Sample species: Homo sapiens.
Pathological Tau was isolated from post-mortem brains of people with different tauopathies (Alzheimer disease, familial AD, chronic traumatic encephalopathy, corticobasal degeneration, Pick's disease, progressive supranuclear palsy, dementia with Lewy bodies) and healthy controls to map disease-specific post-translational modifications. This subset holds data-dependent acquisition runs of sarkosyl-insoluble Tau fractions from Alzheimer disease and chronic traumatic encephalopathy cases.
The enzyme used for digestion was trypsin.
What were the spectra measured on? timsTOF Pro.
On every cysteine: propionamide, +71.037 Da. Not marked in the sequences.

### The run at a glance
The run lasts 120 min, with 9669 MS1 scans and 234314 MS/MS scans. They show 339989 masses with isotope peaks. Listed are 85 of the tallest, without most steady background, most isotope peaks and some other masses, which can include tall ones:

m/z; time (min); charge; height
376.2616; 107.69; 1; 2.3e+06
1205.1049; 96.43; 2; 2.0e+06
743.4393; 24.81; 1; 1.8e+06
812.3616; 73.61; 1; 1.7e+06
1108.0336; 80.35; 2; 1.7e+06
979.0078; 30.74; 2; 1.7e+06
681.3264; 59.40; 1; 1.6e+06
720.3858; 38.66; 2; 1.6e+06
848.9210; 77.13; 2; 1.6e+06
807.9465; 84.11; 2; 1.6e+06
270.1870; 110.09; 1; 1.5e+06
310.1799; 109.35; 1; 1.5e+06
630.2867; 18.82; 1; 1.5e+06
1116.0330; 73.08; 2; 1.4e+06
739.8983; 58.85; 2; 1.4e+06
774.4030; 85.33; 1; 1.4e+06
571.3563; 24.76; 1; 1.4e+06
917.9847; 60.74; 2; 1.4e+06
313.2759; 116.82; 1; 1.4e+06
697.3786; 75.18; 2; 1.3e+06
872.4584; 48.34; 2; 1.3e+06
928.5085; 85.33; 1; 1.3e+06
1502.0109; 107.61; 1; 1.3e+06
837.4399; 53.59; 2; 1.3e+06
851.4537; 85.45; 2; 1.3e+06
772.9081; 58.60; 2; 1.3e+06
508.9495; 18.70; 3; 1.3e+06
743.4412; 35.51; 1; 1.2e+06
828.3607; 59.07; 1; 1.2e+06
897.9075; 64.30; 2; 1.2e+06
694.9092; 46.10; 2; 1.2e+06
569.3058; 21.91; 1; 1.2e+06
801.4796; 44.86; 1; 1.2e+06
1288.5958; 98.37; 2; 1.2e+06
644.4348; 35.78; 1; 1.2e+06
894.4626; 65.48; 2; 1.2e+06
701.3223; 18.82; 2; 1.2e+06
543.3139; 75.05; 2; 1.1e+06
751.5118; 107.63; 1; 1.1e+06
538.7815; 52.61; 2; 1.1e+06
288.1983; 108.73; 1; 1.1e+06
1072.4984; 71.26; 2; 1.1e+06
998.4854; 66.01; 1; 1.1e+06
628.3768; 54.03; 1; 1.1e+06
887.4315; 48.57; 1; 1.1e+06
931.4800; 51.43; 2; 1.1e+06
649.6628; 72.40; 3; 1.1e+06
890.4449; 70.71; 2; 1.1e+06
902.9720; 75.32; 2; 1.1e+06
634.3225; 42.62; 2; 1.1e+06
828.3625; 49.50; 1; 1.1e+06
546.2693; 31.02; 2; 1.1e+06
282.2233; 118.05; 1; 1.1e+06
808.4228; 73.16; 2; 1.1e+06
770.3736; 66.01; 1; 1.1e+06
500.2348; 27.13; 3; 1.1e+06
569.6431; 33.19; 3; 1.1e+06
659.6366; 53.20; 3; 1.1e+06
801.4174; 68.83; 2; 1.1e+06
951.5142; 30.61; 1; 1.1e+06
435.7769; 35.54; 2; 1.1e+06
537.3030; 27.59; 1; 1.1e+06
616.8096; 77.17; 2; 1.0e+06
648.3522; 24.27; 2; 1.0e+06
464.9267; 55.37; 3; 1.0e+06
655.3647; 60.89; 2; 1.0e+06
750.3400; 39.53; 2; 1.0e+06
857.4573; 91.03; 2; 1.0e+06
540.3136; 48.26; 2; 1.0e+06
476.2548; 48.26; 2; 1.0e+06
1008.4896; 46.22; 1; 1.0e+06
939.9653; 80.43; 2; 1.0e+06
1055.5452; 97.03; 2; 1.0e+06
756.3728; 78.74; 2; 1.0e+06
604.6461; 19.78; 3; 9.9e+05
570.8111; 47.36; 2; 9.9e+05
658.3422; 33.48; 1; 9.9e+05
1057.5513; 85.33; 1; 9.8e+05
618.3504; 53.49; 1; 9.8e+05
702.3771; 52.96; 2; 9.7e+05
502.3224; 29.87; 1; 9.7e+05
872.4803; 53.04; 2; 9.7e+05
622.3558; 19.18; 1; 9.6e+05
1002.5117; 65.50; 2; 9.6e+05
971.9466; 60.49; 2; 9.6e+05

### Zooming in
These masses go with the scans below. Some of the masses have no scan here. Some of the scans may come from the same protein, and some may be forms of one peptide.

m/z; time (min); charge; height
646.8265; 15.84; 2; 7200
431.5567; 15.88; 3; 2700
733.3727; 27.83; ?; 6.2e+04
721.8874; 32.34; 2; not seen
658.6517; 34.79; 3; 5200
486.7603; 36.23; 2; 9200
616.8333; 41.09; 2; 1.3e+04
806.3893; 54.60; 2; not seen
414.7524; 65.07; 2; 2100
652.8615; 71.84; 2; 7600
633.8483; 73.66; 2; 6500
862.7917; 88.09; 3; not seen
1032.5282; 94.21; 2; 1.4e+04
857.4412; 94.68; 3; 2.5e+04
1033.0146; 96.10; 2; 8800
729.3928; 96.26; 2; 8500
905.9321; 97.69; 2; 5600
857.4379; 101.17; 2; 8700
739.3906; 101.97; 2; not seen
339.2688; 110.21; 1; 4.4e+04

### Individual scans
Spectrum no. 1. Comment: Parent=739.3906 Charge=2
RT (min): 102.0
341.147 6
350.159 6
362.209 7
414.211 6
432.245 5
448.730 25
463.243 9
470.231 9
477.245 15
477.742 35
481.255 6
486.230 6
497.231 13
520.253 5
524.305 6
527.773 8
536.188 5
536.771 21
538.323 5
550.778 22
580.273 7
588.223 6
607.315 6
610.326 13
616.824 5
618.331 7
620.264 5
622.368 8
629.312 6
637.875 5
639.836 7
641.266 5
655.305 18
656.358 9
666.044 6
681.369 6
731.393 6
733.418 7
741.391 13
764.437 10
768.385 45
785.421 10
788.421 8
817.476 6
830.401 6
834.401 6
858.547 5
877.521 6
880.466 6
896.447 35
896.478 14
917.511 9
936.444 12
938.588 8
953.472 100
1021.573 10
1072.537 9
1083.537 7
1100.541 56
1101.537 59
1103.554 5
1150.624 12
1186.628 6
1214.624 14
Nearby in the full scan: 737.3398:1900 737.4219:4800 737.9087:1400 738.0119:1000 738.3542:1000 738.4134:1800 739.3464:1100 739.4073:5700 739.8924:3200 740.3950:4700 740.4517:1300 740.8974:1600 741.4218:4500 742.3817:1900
Best candidate: no reliable match

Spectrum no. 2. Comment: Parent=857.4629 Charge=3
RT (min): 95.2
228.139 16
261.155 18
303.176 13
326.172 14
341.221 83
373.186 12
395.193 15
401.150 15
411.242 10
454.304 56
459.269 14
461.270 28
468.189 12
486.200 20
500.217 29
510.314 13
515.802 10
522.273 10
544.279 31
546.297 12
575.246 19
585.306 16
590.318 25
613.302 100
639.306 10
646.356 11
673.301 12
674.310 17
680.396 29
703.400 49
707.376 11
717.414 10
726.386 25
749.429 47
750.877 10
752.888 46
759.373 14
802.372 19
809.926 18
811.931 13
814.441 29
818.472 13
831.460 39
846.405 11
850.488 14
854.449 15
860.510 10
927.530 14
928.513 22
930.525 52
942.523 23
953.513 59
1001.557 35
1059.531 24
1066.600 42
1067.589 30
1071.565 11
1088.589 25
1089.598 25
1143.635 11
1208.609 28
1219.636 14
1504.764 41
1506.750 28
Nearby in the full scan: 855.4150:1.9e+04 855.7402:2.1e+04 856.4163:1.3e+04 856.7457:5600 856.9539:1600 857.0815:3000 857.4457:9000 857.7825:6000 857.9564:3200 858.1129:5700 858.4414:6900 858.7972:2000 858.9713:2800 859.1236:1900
Best candidate: VQILPECVLPSTMSAVQLESLNK - firm, 99%
Protein: Protein cereblon (CRBN, Q96SW2)
Ions assigned: 261.155 y2, 461.270 y4, 590.318 y5, 703.400 y6, 831.460 y7, 930.525 y8, 1001.557 y9, 1088.589 y10, 1219.636 y11, 1504.764 y14, 752.888 y14++, 228.139 b2, 341.221 b3, 454.304 b4, 680.396 b6, 854.449 b7, 953.513 b8, 1066.600 b9, 814.441 y7-NH3, 1071.565 y10-NH3, 401.150 internal PEC, 500.217 internal PECV, 575.246 internal PSTMSA, 613.302 internal PECVL, 1089.598 y10 isotope

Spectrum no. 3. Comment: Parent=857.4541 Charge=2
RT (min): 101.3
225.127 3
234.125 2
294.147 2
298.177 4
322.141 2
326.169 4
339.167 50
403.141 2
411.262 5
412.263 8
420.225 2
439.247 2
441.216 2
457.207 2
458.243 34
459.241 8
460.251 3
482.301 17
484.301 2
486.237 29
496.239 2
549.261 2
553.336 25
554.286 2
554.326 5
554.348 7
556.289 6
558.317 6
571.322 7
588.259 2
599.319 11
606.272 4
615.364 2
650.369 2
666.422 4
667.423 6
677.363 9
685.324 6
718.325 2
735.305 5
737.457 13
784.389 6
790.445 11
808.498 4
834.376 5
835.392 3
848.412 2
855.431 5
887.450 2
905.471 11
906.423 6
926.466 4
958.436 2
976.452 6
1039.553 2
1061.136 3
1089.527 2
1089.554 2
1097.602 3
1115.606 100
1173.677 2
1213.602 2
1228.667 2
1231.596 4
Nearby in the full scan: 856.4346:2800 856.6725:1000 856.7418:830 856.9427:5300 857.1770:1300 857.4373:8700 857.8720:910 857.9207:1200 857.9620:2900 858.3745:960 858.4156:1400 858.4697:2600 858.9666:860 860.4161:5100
Best candidate: [Gln->pyro-Glu]-QLNFIPIDLGSLSSAR - good, 90%
Protein: Metalloreductase STEAP2 (STEAP2, Q8NFT2)
Ions assigned: 420.225 y4, 677.363 y7, 790.445 y8, 905.471 y9, 1115.606 y11, 558.317 y11++, 225.127 b2, 339.167 b3, 486.237 b4, 599.319 b5, 887.450 y9-H2O, 1097.602 y11-H2O, 322.141 b3-NH3, 458.243 a4, 571.322 a5

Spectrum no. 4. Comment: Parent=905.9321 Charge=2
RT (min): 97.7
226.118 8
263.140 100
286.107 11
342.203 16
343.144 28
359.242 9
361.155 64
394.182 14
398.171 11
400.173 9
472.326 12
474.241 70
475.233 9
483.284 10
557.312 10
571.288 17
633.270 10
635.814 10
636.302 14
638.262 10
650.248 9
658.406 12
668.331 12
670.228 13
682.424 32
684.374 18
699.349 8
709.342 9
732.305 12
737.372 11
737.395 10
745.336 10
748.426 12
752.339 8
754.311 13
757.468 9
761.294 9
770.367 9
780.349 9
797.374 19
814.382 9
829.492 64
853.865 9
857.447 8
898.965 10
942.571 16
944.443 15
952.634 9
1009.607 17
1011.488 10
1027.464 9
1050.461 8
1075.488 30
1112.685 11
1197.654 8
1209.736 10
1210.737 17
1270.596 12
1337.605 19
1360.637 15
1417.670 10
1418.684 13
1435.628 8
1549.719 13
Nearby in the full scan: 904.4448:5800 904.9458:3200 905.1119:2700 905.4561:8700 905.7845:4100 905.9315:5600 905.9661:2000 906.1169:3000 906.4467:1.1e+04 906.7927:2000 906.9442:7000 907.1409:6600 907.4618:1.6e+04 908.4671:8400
Best candidate: CSVLPLSQNQEFMPF - firm, 99%
Protein: Glycine--tRNA ligase (GARS1, P41250)
Ions assigned: 263.140 y2, 394.182 y3, 1337.605 y11, 361.155 b3, 474.241 b4, 571.288 b5, 684.374 b6, 1270.596 b11, 1417.670 b12, 780.349 y6-H2O, 343.144 b3-H2O, 668.331 internal PLSQNQ, 1418.684 b12 isotope

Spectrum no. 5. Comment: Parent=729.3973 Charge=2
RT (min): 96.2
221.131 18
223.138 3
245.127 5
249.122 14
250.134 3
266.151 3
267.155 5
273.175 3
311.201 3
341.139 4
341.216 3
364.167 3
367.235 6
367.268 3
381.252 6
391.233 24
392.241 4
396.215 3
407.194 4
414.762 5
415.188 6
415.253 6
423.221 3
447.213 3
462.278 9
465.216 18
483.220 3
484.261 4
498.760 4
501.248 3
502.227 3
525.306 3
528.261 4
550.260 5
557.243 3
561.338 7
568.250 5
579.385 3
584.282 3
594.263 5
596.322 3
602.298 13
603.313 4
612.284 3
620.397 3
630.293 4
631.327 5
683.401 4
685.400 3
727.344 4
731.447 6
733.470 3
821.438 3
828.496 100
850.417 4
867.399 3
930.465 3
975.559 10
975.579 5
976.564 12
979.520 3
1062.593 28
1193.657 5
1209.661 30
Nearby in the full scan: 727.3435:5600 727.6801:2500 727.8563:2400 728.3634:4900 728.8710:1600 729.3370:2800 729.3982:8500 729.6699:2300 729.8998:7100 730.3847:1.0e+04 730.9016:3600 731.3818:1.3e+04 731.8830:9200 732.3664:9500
Best candidate: TFFSFPAVVAPFK - firm, 99%
Protein: Glycine--tRNA ligase (GARS1, P41250)
Ions assigned: 391.233 y3, 561.338 y5, 731.447 y7, 828.496 y8, 975.559 y9, 1062.593 y10, 1209.661 y11, 249.122 b2, 483.220 b4, 630.293 b5, 727.344 b6, 596.322 y11-H2O++, 465.216 b4-H2O, 612.284 b5-H2O, 221.131 a2, 602.298 a5, 245.127 internal FP, 341.216 internal AVVA, 367.235 internal PAVV, 976.564 y9 isotope

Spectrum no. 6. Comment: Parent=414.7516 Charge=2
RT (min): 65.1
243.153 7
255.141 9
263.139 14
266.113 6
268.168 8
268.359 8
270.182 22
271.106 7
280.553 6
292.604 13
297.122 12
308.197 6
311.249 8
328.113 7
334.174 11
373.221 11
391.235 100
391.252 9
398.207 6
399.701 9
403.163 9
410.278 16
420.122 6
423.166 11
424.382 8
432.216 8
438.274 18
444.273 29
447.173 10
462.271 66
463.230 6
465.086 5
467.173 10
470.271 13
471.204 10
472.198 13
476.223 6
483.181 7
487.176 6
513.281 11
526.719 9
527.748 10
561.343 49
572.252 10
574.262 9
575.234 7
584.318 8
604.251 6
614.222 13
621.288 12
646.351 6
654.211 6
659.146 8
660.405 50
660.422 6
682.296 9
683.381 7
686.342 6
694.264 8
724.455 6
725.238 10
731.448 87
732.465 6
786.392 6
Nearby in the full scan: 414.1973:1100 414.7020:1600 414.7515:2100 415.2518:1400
Against scan 5, the neutral mass is about 629.29 Da lighter. The peaks in common include scan 5's y3, y5 and y7.
Best candidate: PAVVAPFK - firm, 99%
Protein: Glycine--tRNA ligase (GARS1, P41250)
Ions assigned: 391.235 y3, 462.271 y4, 561.343 y5, 660.405 y6, 731.448 y7, 268.168 b3, 438.274 b5, 410.278 a5, 270.182 internal AVV

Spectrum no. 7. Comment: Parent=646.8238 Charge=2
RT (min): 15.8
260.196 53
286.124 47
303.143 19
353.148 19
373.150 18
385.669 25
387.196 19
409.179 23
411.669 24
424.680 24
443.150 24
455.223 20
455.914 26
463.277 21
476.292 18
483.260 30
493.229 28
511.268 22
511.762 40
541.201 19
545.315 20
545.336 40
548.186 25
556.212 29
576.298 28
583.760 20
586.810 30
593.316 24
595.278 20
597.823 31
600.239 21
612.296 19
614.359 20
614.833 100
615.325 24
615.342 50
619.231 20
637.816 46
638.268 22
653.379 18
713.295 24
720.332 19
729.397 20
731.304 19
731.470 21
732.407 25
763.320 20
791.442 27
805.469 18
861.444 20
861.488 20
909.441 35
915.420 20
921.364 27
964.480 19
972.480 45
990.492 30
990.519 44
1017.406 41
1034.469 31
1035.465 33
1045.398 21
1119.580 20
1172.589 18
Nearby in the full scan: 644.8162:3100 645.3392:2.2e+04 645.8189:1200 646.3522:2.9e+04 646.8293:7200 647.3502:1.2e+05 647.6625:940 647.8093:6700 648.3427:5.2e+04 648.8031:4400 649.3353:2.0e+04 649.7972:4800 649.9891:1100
Best candidate: CKEENCAILK - good, 90%
Protein: Thimet oligopeptidase (THOP1, P52888)
Ions assigned: 260.196 y2, 732.407 y6, 861.444 y7, 990.492 y8, 303.143 b2, 972.480 y8-H2O, 286.124 b2-NH3, 637.816 prec-H2O++

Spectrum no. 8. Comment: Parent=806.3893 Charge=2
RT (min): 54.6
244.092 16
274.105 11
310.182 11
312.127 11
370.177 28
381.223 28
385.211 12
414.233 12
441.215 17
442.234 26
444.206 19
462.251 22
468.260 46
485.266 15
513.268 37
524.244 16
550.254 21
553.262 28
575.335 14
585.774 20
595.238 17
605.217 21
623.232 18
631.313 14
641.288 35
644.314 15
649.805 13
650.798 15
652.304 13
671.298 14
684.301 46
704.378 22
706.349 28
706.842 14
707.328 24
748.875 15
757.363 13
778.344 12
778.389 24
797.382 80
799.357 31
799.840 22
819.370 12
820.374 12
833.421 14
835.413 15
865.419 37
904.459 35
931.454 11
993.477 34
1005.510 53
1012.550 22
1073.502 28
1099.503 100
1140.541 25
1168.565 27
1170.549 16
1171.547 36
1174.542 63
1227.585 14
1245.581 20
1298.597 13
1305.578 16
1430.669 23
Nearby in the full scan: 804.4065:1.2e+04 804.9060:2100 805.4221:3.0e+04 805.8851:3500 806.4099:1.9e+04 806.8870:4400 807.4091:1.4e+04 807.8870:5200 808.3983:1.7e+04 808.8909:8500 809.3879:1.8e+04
Best candidate: LGSGEYTAEELCIR - firm, 99%
Protein: Tyrosine-protein kinase JAK1 (JAK1, P23458)
Ions assigned: 462.251 y3, 575.335 y4, 704.378 y5, 833.421 y6, 904.459 y7, 1005.510 y8, 1168.565 y9, 444.206 b5, 797.382 prec-H2O++

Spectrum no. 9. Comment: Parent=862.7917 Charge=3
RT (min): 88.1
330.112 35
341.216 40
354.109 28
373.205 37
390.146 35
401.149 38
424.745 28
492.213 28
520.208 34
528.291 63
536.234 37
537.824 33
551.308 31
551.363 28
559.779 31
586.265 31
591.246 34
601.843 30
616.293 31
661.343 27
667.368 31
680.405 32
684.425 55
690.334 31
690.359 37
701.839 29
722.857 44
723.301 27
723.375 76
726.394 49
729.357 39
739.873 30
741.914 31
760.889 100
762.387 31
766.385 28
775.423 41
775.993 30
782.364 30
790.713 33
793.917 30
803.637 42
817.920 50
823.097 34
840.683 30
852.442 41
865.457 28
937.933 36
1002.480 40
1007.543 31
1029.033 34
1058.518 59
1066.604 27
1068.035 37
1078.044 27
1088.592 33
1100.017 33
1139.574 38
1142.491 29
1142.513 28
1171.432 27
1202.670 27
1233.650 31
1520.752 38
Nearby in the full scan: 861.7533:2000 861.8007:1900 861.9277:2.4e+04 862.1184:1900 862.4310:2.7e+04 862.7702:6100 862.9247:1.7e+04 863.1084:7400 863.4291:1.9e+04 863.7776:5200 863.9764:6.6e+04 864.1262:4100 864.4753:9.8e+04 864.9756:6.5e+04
Compared with scan 2, the neutral mass is about 15.99 Da heavier. Shared peaks include that scan's b3, b6, b9 and y10. Moved by the same mass, divided by the ion's charge: scan 2's y14 to 1520.752, y14++ to 760.889.
Best candidate: VQILPECVLPSTM[Oxidation]SAVQLESLNK - tentative, 60%
Protein: Protein cereblon (CRBN, Q96SW2), if the peptide is right
Ions assigned: 1088.592 y10, 1520.752 y14, 760.889 y14++, 341.216 b3, 551.363 b5, 680.405 b6, 1066.604 b9, 1058.518 y19-NH3++, 1233.650 b11-NH3

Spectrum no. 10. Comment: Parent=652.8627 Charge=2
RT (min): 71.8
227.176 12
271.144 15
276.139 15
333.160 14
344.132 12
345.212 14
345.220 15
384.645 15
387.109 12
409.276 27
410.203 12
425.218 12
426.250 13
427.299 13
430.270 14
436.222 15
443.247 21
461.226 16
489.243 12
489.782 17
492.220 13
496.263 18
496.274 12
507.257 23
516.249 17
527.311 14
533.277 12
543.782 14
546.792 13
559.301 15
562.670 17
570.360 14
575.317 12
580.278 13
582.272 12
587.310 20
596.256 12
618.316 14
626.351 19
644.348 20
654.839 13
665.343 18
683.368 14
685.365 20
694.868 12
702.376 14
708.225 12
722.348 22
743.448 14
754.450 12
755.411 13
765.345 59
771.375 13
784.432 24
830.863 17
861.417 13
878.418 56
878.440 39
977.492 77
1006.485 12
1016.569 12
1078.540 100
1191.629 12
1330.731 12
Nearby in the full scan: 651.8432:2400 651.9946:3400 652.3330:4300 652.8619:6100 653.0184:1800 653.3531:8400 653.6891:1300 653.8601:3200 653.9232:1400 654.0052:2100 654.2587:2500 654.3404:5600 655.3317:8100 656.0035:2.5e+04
Best candidate: ILTVLEEAMGTK - firm, 99%
Protein: Ethanolamine-phosphate phospho-lyase (ETNPPL, Q8TBG4)
Ions assigned: 436.222 y4, 507.257 y5, 765.345 y7, 878.440 y8, 977.492 y9, 489.243 y9++, 1078.540 y10, 1191.629 y11, 227.176 b2, 427.299 b4, 861.417 y8-NH3, 587.310 y11-H2O++, 409.276 b4-H2O, 644.348 prec-NH3++, 443.247 internal TVLE

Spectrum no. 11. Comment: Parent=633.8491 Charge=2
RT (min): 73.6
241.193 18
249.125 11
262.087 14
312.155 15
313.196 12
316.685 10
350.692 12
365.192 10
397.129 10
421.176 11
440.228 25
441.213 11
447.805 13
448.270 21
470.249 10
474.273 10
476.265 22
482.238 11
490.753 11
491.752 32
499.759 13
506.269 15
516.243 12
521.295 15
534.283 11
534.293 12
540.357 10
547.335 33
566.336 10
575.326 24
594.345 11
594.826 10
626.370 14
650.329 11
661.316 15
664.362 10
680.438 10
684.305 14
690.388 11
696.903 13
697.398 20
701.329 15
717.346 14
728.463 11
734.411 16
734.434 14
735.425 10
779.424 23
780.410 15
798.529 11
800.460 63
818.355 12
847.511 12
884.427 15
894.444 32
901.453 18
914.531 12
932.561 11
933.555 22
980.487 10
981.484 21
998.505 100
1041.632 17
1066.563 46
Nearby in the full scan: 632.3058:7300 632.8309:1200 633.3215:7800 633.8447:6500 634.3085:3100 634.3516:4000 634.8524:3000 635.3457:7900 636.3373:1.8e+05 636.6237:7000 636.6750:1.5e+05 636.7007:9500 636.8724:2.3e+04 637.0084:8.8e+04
Best candidate: no reliable match

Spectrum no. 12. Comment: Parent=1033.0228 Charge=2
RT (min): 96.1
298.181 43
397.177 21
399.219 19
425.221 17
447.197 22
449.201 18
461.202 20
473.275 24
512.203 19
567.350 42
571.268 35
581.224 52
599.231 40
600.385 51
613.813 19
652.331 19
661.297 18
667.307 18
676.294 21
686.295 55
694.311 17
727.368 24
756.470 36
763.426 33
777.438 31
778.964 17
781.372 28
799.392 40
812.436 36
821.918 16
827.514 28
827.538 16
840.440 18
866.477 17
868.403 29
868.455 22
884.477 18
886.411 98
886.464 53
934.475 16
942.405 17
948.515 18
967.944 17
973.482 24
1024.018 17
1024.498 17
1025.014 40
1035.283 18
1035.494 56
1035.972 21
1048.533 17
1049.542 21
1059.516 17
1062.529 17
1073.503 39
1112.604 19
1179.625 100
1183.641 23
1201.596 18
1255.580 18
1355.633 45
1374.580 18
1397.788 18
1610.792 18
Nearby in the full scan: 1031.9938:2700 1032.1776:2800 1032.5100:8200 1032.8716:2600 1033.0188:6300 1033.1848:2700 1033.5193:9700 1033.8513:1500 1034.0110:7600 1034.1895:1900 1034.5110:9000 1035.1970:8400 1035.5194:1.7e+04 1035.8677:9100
Best candidate: SPITGN[Deamidated]DLSPPVSFNLMFK - good, 85%
Protein: Glycine--tRNA ligase (GARS1, P41250)
Ions assigned: 425.221 y3, 886.464 y7, 1179.625 y10, 298.181 b3, 399.219 b4, 571.268 b6, 686.295 b7, 799.392 b8, 886.411 b9, 868.455 y7-H2O, 781.372 b8-H2O, 868.403 b9-H2O, 1062.529 b11-H2O, 1024.018 prec-H2O++, 1024.498 prec-NH3++

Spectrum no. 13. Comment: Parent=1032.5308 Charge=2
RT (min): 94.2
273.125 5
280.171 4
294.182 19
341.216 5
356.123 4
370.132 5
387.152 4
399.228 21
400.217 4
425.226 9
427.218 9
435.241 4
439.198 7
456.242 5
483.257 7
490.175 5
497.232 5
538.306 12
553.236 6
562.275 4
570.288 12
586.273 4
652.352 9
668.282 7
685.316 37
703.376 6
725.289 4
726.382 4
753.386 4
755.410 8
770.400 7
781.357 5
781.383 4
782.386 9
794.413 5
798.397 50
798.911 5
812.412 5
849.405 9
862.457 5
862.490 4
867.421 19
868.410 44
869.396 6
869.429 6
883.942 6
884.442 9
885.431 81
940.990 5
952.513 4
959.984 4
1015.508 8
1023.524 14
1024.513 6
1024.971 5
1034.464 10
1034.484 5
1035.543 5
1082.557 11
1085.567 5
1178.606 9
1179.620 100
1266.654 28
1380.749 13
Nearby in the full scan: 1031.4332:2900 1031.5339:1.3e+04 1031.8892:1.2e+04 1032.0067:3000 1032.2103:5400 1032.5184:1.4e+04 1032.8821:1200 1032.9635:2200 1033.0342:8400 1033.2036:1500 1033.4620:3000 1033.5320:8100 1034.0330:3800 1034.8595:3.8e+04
Compared with scan 12, the neutral mass is about 0.98 Da lighter. Recurring here: scan 12's b4, y3 and y10. Shifted by that mass: that scan's b6 to 570.288, b7 to 685.316, b8 to 798.397, b9 to 885.431.
Best candidate: SPITGNDLSPPVSFNLMFK - good, 95%
Protein: Glycine--tRNA ligase (GARS1, P41250)
Ions assigned: 294.182 y2, 425.226 y3, 538.306 y4, 652.352 y5, 1179.620 y10, 1266.654 y11, 883.942 y16++, 399.228 b4, 456.242 b5, 570.288 b6, 685.316 b7, 798.397 b8, 885.431 b9, 1178.606 b12, 782.386 y6-NH3, 869.429 y7-NH3, 668.282 b7-NH3, 867.421 b9-H2O, 868.410 b9-NH3, 770.400 a8, 1023.524 prec-H2O++, 483.257 internal PITGN, 884.442 y16++ isotope

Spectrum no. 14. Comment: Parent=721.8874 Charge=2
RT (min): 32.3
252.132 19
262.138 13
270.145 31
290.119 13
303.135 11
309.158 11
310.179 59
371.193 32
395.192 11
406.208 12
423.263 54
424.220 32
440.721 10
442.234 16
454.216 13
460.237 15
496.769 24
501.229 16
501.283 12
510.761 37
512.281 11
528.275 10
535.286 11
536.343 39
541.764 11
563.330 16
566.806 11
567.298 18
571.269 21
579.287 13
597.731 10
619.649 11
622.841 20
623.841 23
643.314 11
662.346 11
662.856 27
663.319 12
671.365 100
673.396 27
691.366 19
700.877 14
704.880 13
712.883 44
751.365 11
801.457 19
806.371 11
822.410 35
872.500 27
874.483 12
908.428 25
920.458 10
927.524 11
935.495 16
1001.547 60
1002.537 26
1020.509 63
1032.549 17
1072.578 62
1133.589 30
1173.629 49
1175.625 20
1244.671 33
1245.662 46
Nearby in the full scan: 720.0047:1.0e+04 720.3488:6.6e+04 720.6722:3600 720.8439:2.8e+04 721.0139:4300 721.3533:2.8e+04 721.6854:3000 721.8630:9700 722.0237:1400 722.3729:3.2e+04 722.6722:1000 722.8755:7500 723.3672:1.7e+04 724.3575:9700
Best candidate: TPATAEAQHIIYK - firm, 99%
Protein: Ethanolamine-phosphate phospho-lyase (ETNPPL, Q8TBG4)
Ions assigned: 310.179 y2, 423.263 y3, 536.343 y4, 673.396 y5, 801.457 y6, 872.500 y7, 1001.547 y8, 501.283 y8++, 1072.578 y9, 1173.629 y10, 1244.671 y11, 622.841 y11++, 671.365 y12++, 270.145 b3, 371.193 b4, 442.234 b5, 571.269 b6, 454.216 b9++, 1020.509 b10, 510.761 b10++, 1133.589 b11, 567.298 b11++, 528.275 y9-NH3++, 662.346 y12-H2O++, 662.856 y12-NH3++, 252.132 b3-H2O, 424.220 b5-H2O, 712.883 prec-H2O++

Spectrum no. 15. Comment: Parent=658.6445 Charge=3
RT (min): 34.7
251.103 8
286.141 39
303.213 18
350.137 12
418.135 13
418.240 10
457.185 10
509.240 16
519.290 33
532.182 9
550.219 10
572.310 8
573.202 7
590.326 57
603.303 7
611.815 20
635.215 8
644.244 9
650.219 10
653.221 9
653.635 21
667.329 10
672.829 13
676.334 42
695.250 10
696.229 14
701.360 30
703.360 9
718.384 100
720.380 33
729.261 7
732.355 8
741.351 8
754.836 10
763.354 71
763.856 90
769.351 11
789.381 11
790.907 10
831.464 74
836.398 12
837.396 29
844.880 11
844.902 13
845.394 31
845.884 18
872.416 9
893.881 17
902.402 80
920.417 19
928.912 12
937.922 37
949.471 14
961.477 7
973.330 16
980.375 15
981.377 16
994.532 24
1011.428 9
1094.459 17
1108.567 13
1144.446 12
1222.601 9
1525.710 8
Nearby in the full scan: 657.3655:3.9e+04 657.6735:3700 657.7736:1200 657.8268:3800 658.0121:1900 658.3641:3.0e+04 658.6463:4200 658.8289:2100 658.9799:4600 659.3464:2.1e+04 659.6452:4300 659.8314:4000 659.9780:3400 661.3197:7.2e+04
Best candidate: VADYCENNYIQATDKR - firm, 99%
Protein: Abl interactor 1 (ABI1, Q8IZP0)
Ions assigned: 303.213 y2, 418.240 y3, 519.290 y4, 590.326 y5, 718.384 y6, 831.464 y7, 994.532 y8, 1108.567 y9, 1222.601 y10, 611.815 y10++, 676.334 y11++, 1525.710 y12, 763.354 y12++, 844.880 y13++, 902.402 y14++, 937.922 y15++, 286.141 b3, 980.375 b8, 572.310 y5-H2O, 701.360 y6-NH3, 603.303 y10-NH3++, 667.329 y11-H2O++, 754.836 y12-NH3++, 893.881 y14-NH3++, 928.912 y15-H2O++, 350.137 internal ADY, 532.182 internal CENN, 763.856 y12++ isotope, 981.377 b8 isotope

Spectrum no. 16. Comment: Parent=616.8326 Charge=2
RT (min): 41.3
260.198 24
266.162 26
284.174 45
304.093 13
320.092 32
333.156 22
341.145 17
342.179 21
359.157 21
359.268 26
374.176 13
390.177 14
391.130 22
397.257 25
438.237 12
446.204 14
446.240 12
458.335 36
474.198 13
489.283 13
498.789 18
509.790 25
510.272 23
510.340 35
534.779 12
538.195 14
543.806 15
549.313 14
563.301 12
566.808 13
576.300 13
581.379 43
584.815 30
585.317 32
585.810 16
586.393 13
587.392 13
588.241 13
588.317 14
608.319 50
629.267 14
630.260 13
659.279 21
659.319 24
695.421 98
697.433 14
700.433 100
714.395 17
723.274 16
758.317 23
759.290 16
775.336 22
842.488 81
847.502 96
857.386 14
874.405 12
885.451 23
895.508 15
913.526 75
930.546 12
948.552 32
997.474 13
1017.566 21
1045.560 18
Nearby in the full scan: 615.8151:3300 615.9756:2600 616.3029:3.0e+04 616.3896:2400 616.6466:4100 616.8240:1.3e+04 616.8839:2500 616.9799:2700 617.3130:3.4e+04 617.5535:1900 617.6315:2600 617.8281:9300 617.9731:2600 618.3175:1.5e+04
Best candidate: TNS[Dehydrated]TFNQVVLK - tentative, 55%; or T[Dehydrated]NSTFNQVVLK - speculative, 20%; or TNST[Dehydrated]FNQVVLK - speculative, 15%
Positional isomers that this scan does not fully resolve.
Protein: Large ribosomal subunit protein eL18 (RPL18, Q07020)
Ions assigned (first sequence): 260.198 y2, 359.268 y3, 458.335 y4, 586.393 y5, 700.433 y6, 847.502 y7, 948.552 y8, 1017.566 y9, 775.336 b7, 874.405 b8, 930.546 y8-H2O, 629.267 b6-H2O, 630.260 b6-NH3, 758.317 b7-NH3, 857.386 b8-NH3, 608.319 prec-NH3++, 342.179 internal NQV, 390.177 internal FNQ

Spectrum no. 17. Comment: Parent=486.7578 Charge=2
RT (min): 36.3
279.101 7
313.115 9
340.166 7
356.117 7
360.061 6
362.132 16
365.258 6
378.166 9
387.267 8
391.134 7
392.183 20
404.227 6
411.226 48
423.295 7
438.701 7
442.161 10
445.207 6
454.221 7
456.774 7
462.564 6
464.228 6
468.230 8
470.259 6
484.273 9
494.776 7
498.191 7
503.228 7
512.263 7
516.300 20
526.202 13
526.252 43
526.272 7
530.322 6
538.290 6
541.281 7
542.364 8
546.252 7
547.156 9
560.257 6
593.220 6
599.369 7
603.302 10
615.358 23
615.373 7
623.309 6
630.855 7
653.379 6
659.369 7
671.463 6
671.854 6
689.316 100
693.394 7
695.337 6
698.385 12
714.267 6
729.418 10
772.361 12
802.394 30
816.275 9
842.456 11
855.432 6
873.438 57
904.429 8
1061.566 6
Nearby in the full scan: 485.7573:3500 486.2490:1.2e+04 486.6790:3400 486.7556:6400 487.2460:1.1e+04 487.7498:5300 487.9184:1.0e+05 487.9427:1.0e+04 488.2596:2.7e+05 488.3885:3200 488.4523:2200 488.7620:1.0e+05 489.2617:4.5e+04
Best candidate: VAIYDYTK - firm, 99%
Protein: Abl interactor 1 (ABI1, Q8IZP0) (or a close relative)
Ions assigned: 411.226 y3, 526.252 y4, 689.316 y5, 802.394 y6, 873.438 y7, 855.432 y7-H2O, 392.183 internal IYD, 442.161 internal YDY

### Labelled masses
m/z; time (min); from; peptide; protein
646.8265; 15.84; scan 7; CKEENCAILK; THOP1
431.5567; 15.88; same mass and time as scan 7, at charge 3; CKEENCAILK; THOP1
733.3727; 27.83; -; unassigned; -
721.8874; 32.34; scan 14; TPATAEAQHIIYK; ETNPPL
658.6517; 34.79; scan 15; VADYCENNYIQATDKR; ABI1
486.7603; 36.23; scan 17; VAIYDYTK; ABI1 (or a close relative)
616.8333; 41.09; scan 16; TNS[Dehydrated]TFNQVVLK (site uncertain); RPL18
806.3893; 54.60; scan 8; LGSGEYTAEELCIR; JAK1
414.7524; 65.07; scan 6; PAVVAPFK; GARS1
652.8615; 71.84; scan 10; ILTVLEEAMGTK; ETNPPL
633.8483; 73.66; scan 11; unassigned; -
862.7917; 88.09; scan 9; VQILPECVLPSTM[Oxidation]SAVQLESLNK (uncertain); CRBN, if the peptide is right
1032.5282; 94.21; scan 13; SPITGNDLSPPVSFNLMFK; GARS1
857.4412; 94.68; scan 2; VQILPECVLPSTMSAVQLESLNK; CRBN
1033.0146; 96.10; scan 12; SPITGN[Deamidated]DLSPPVSFNLMFK; GARS1
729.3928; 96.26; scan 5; TFFSFPAVVAPFK; GARS1
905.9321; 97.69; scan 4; CSVLPLSQNQEFMPF; GARS1
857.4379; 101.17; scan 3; [Gln->pyro-Glu]-QLNFIPIDLGSLSSAR; STEAP2
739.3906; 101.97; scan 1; unassigned; -
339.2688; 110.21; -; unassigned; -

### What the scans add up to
- Scans 4, 5, 6, 12 and 13: 4 peptides of Glycine--tRNA ligase (GARS1, P41250). These scans cover residues 265-283 and 603-630 of its 739 residues.
- Scans 10 and 14: 2 peptides of Ethanolamine-phosphate phospho-lyase (ETNPPL, Q8TBG4). These scans cover residues 379-391 and 432-443 of its 499 residues.
- Scans 15 and 17: 2 peptides of Abl interactor 1 (ABI1, Q8IZP0). These scans cover residues 29-44 and 452-459 of its 508 residues. 1 of the peptides could also come from a close relative.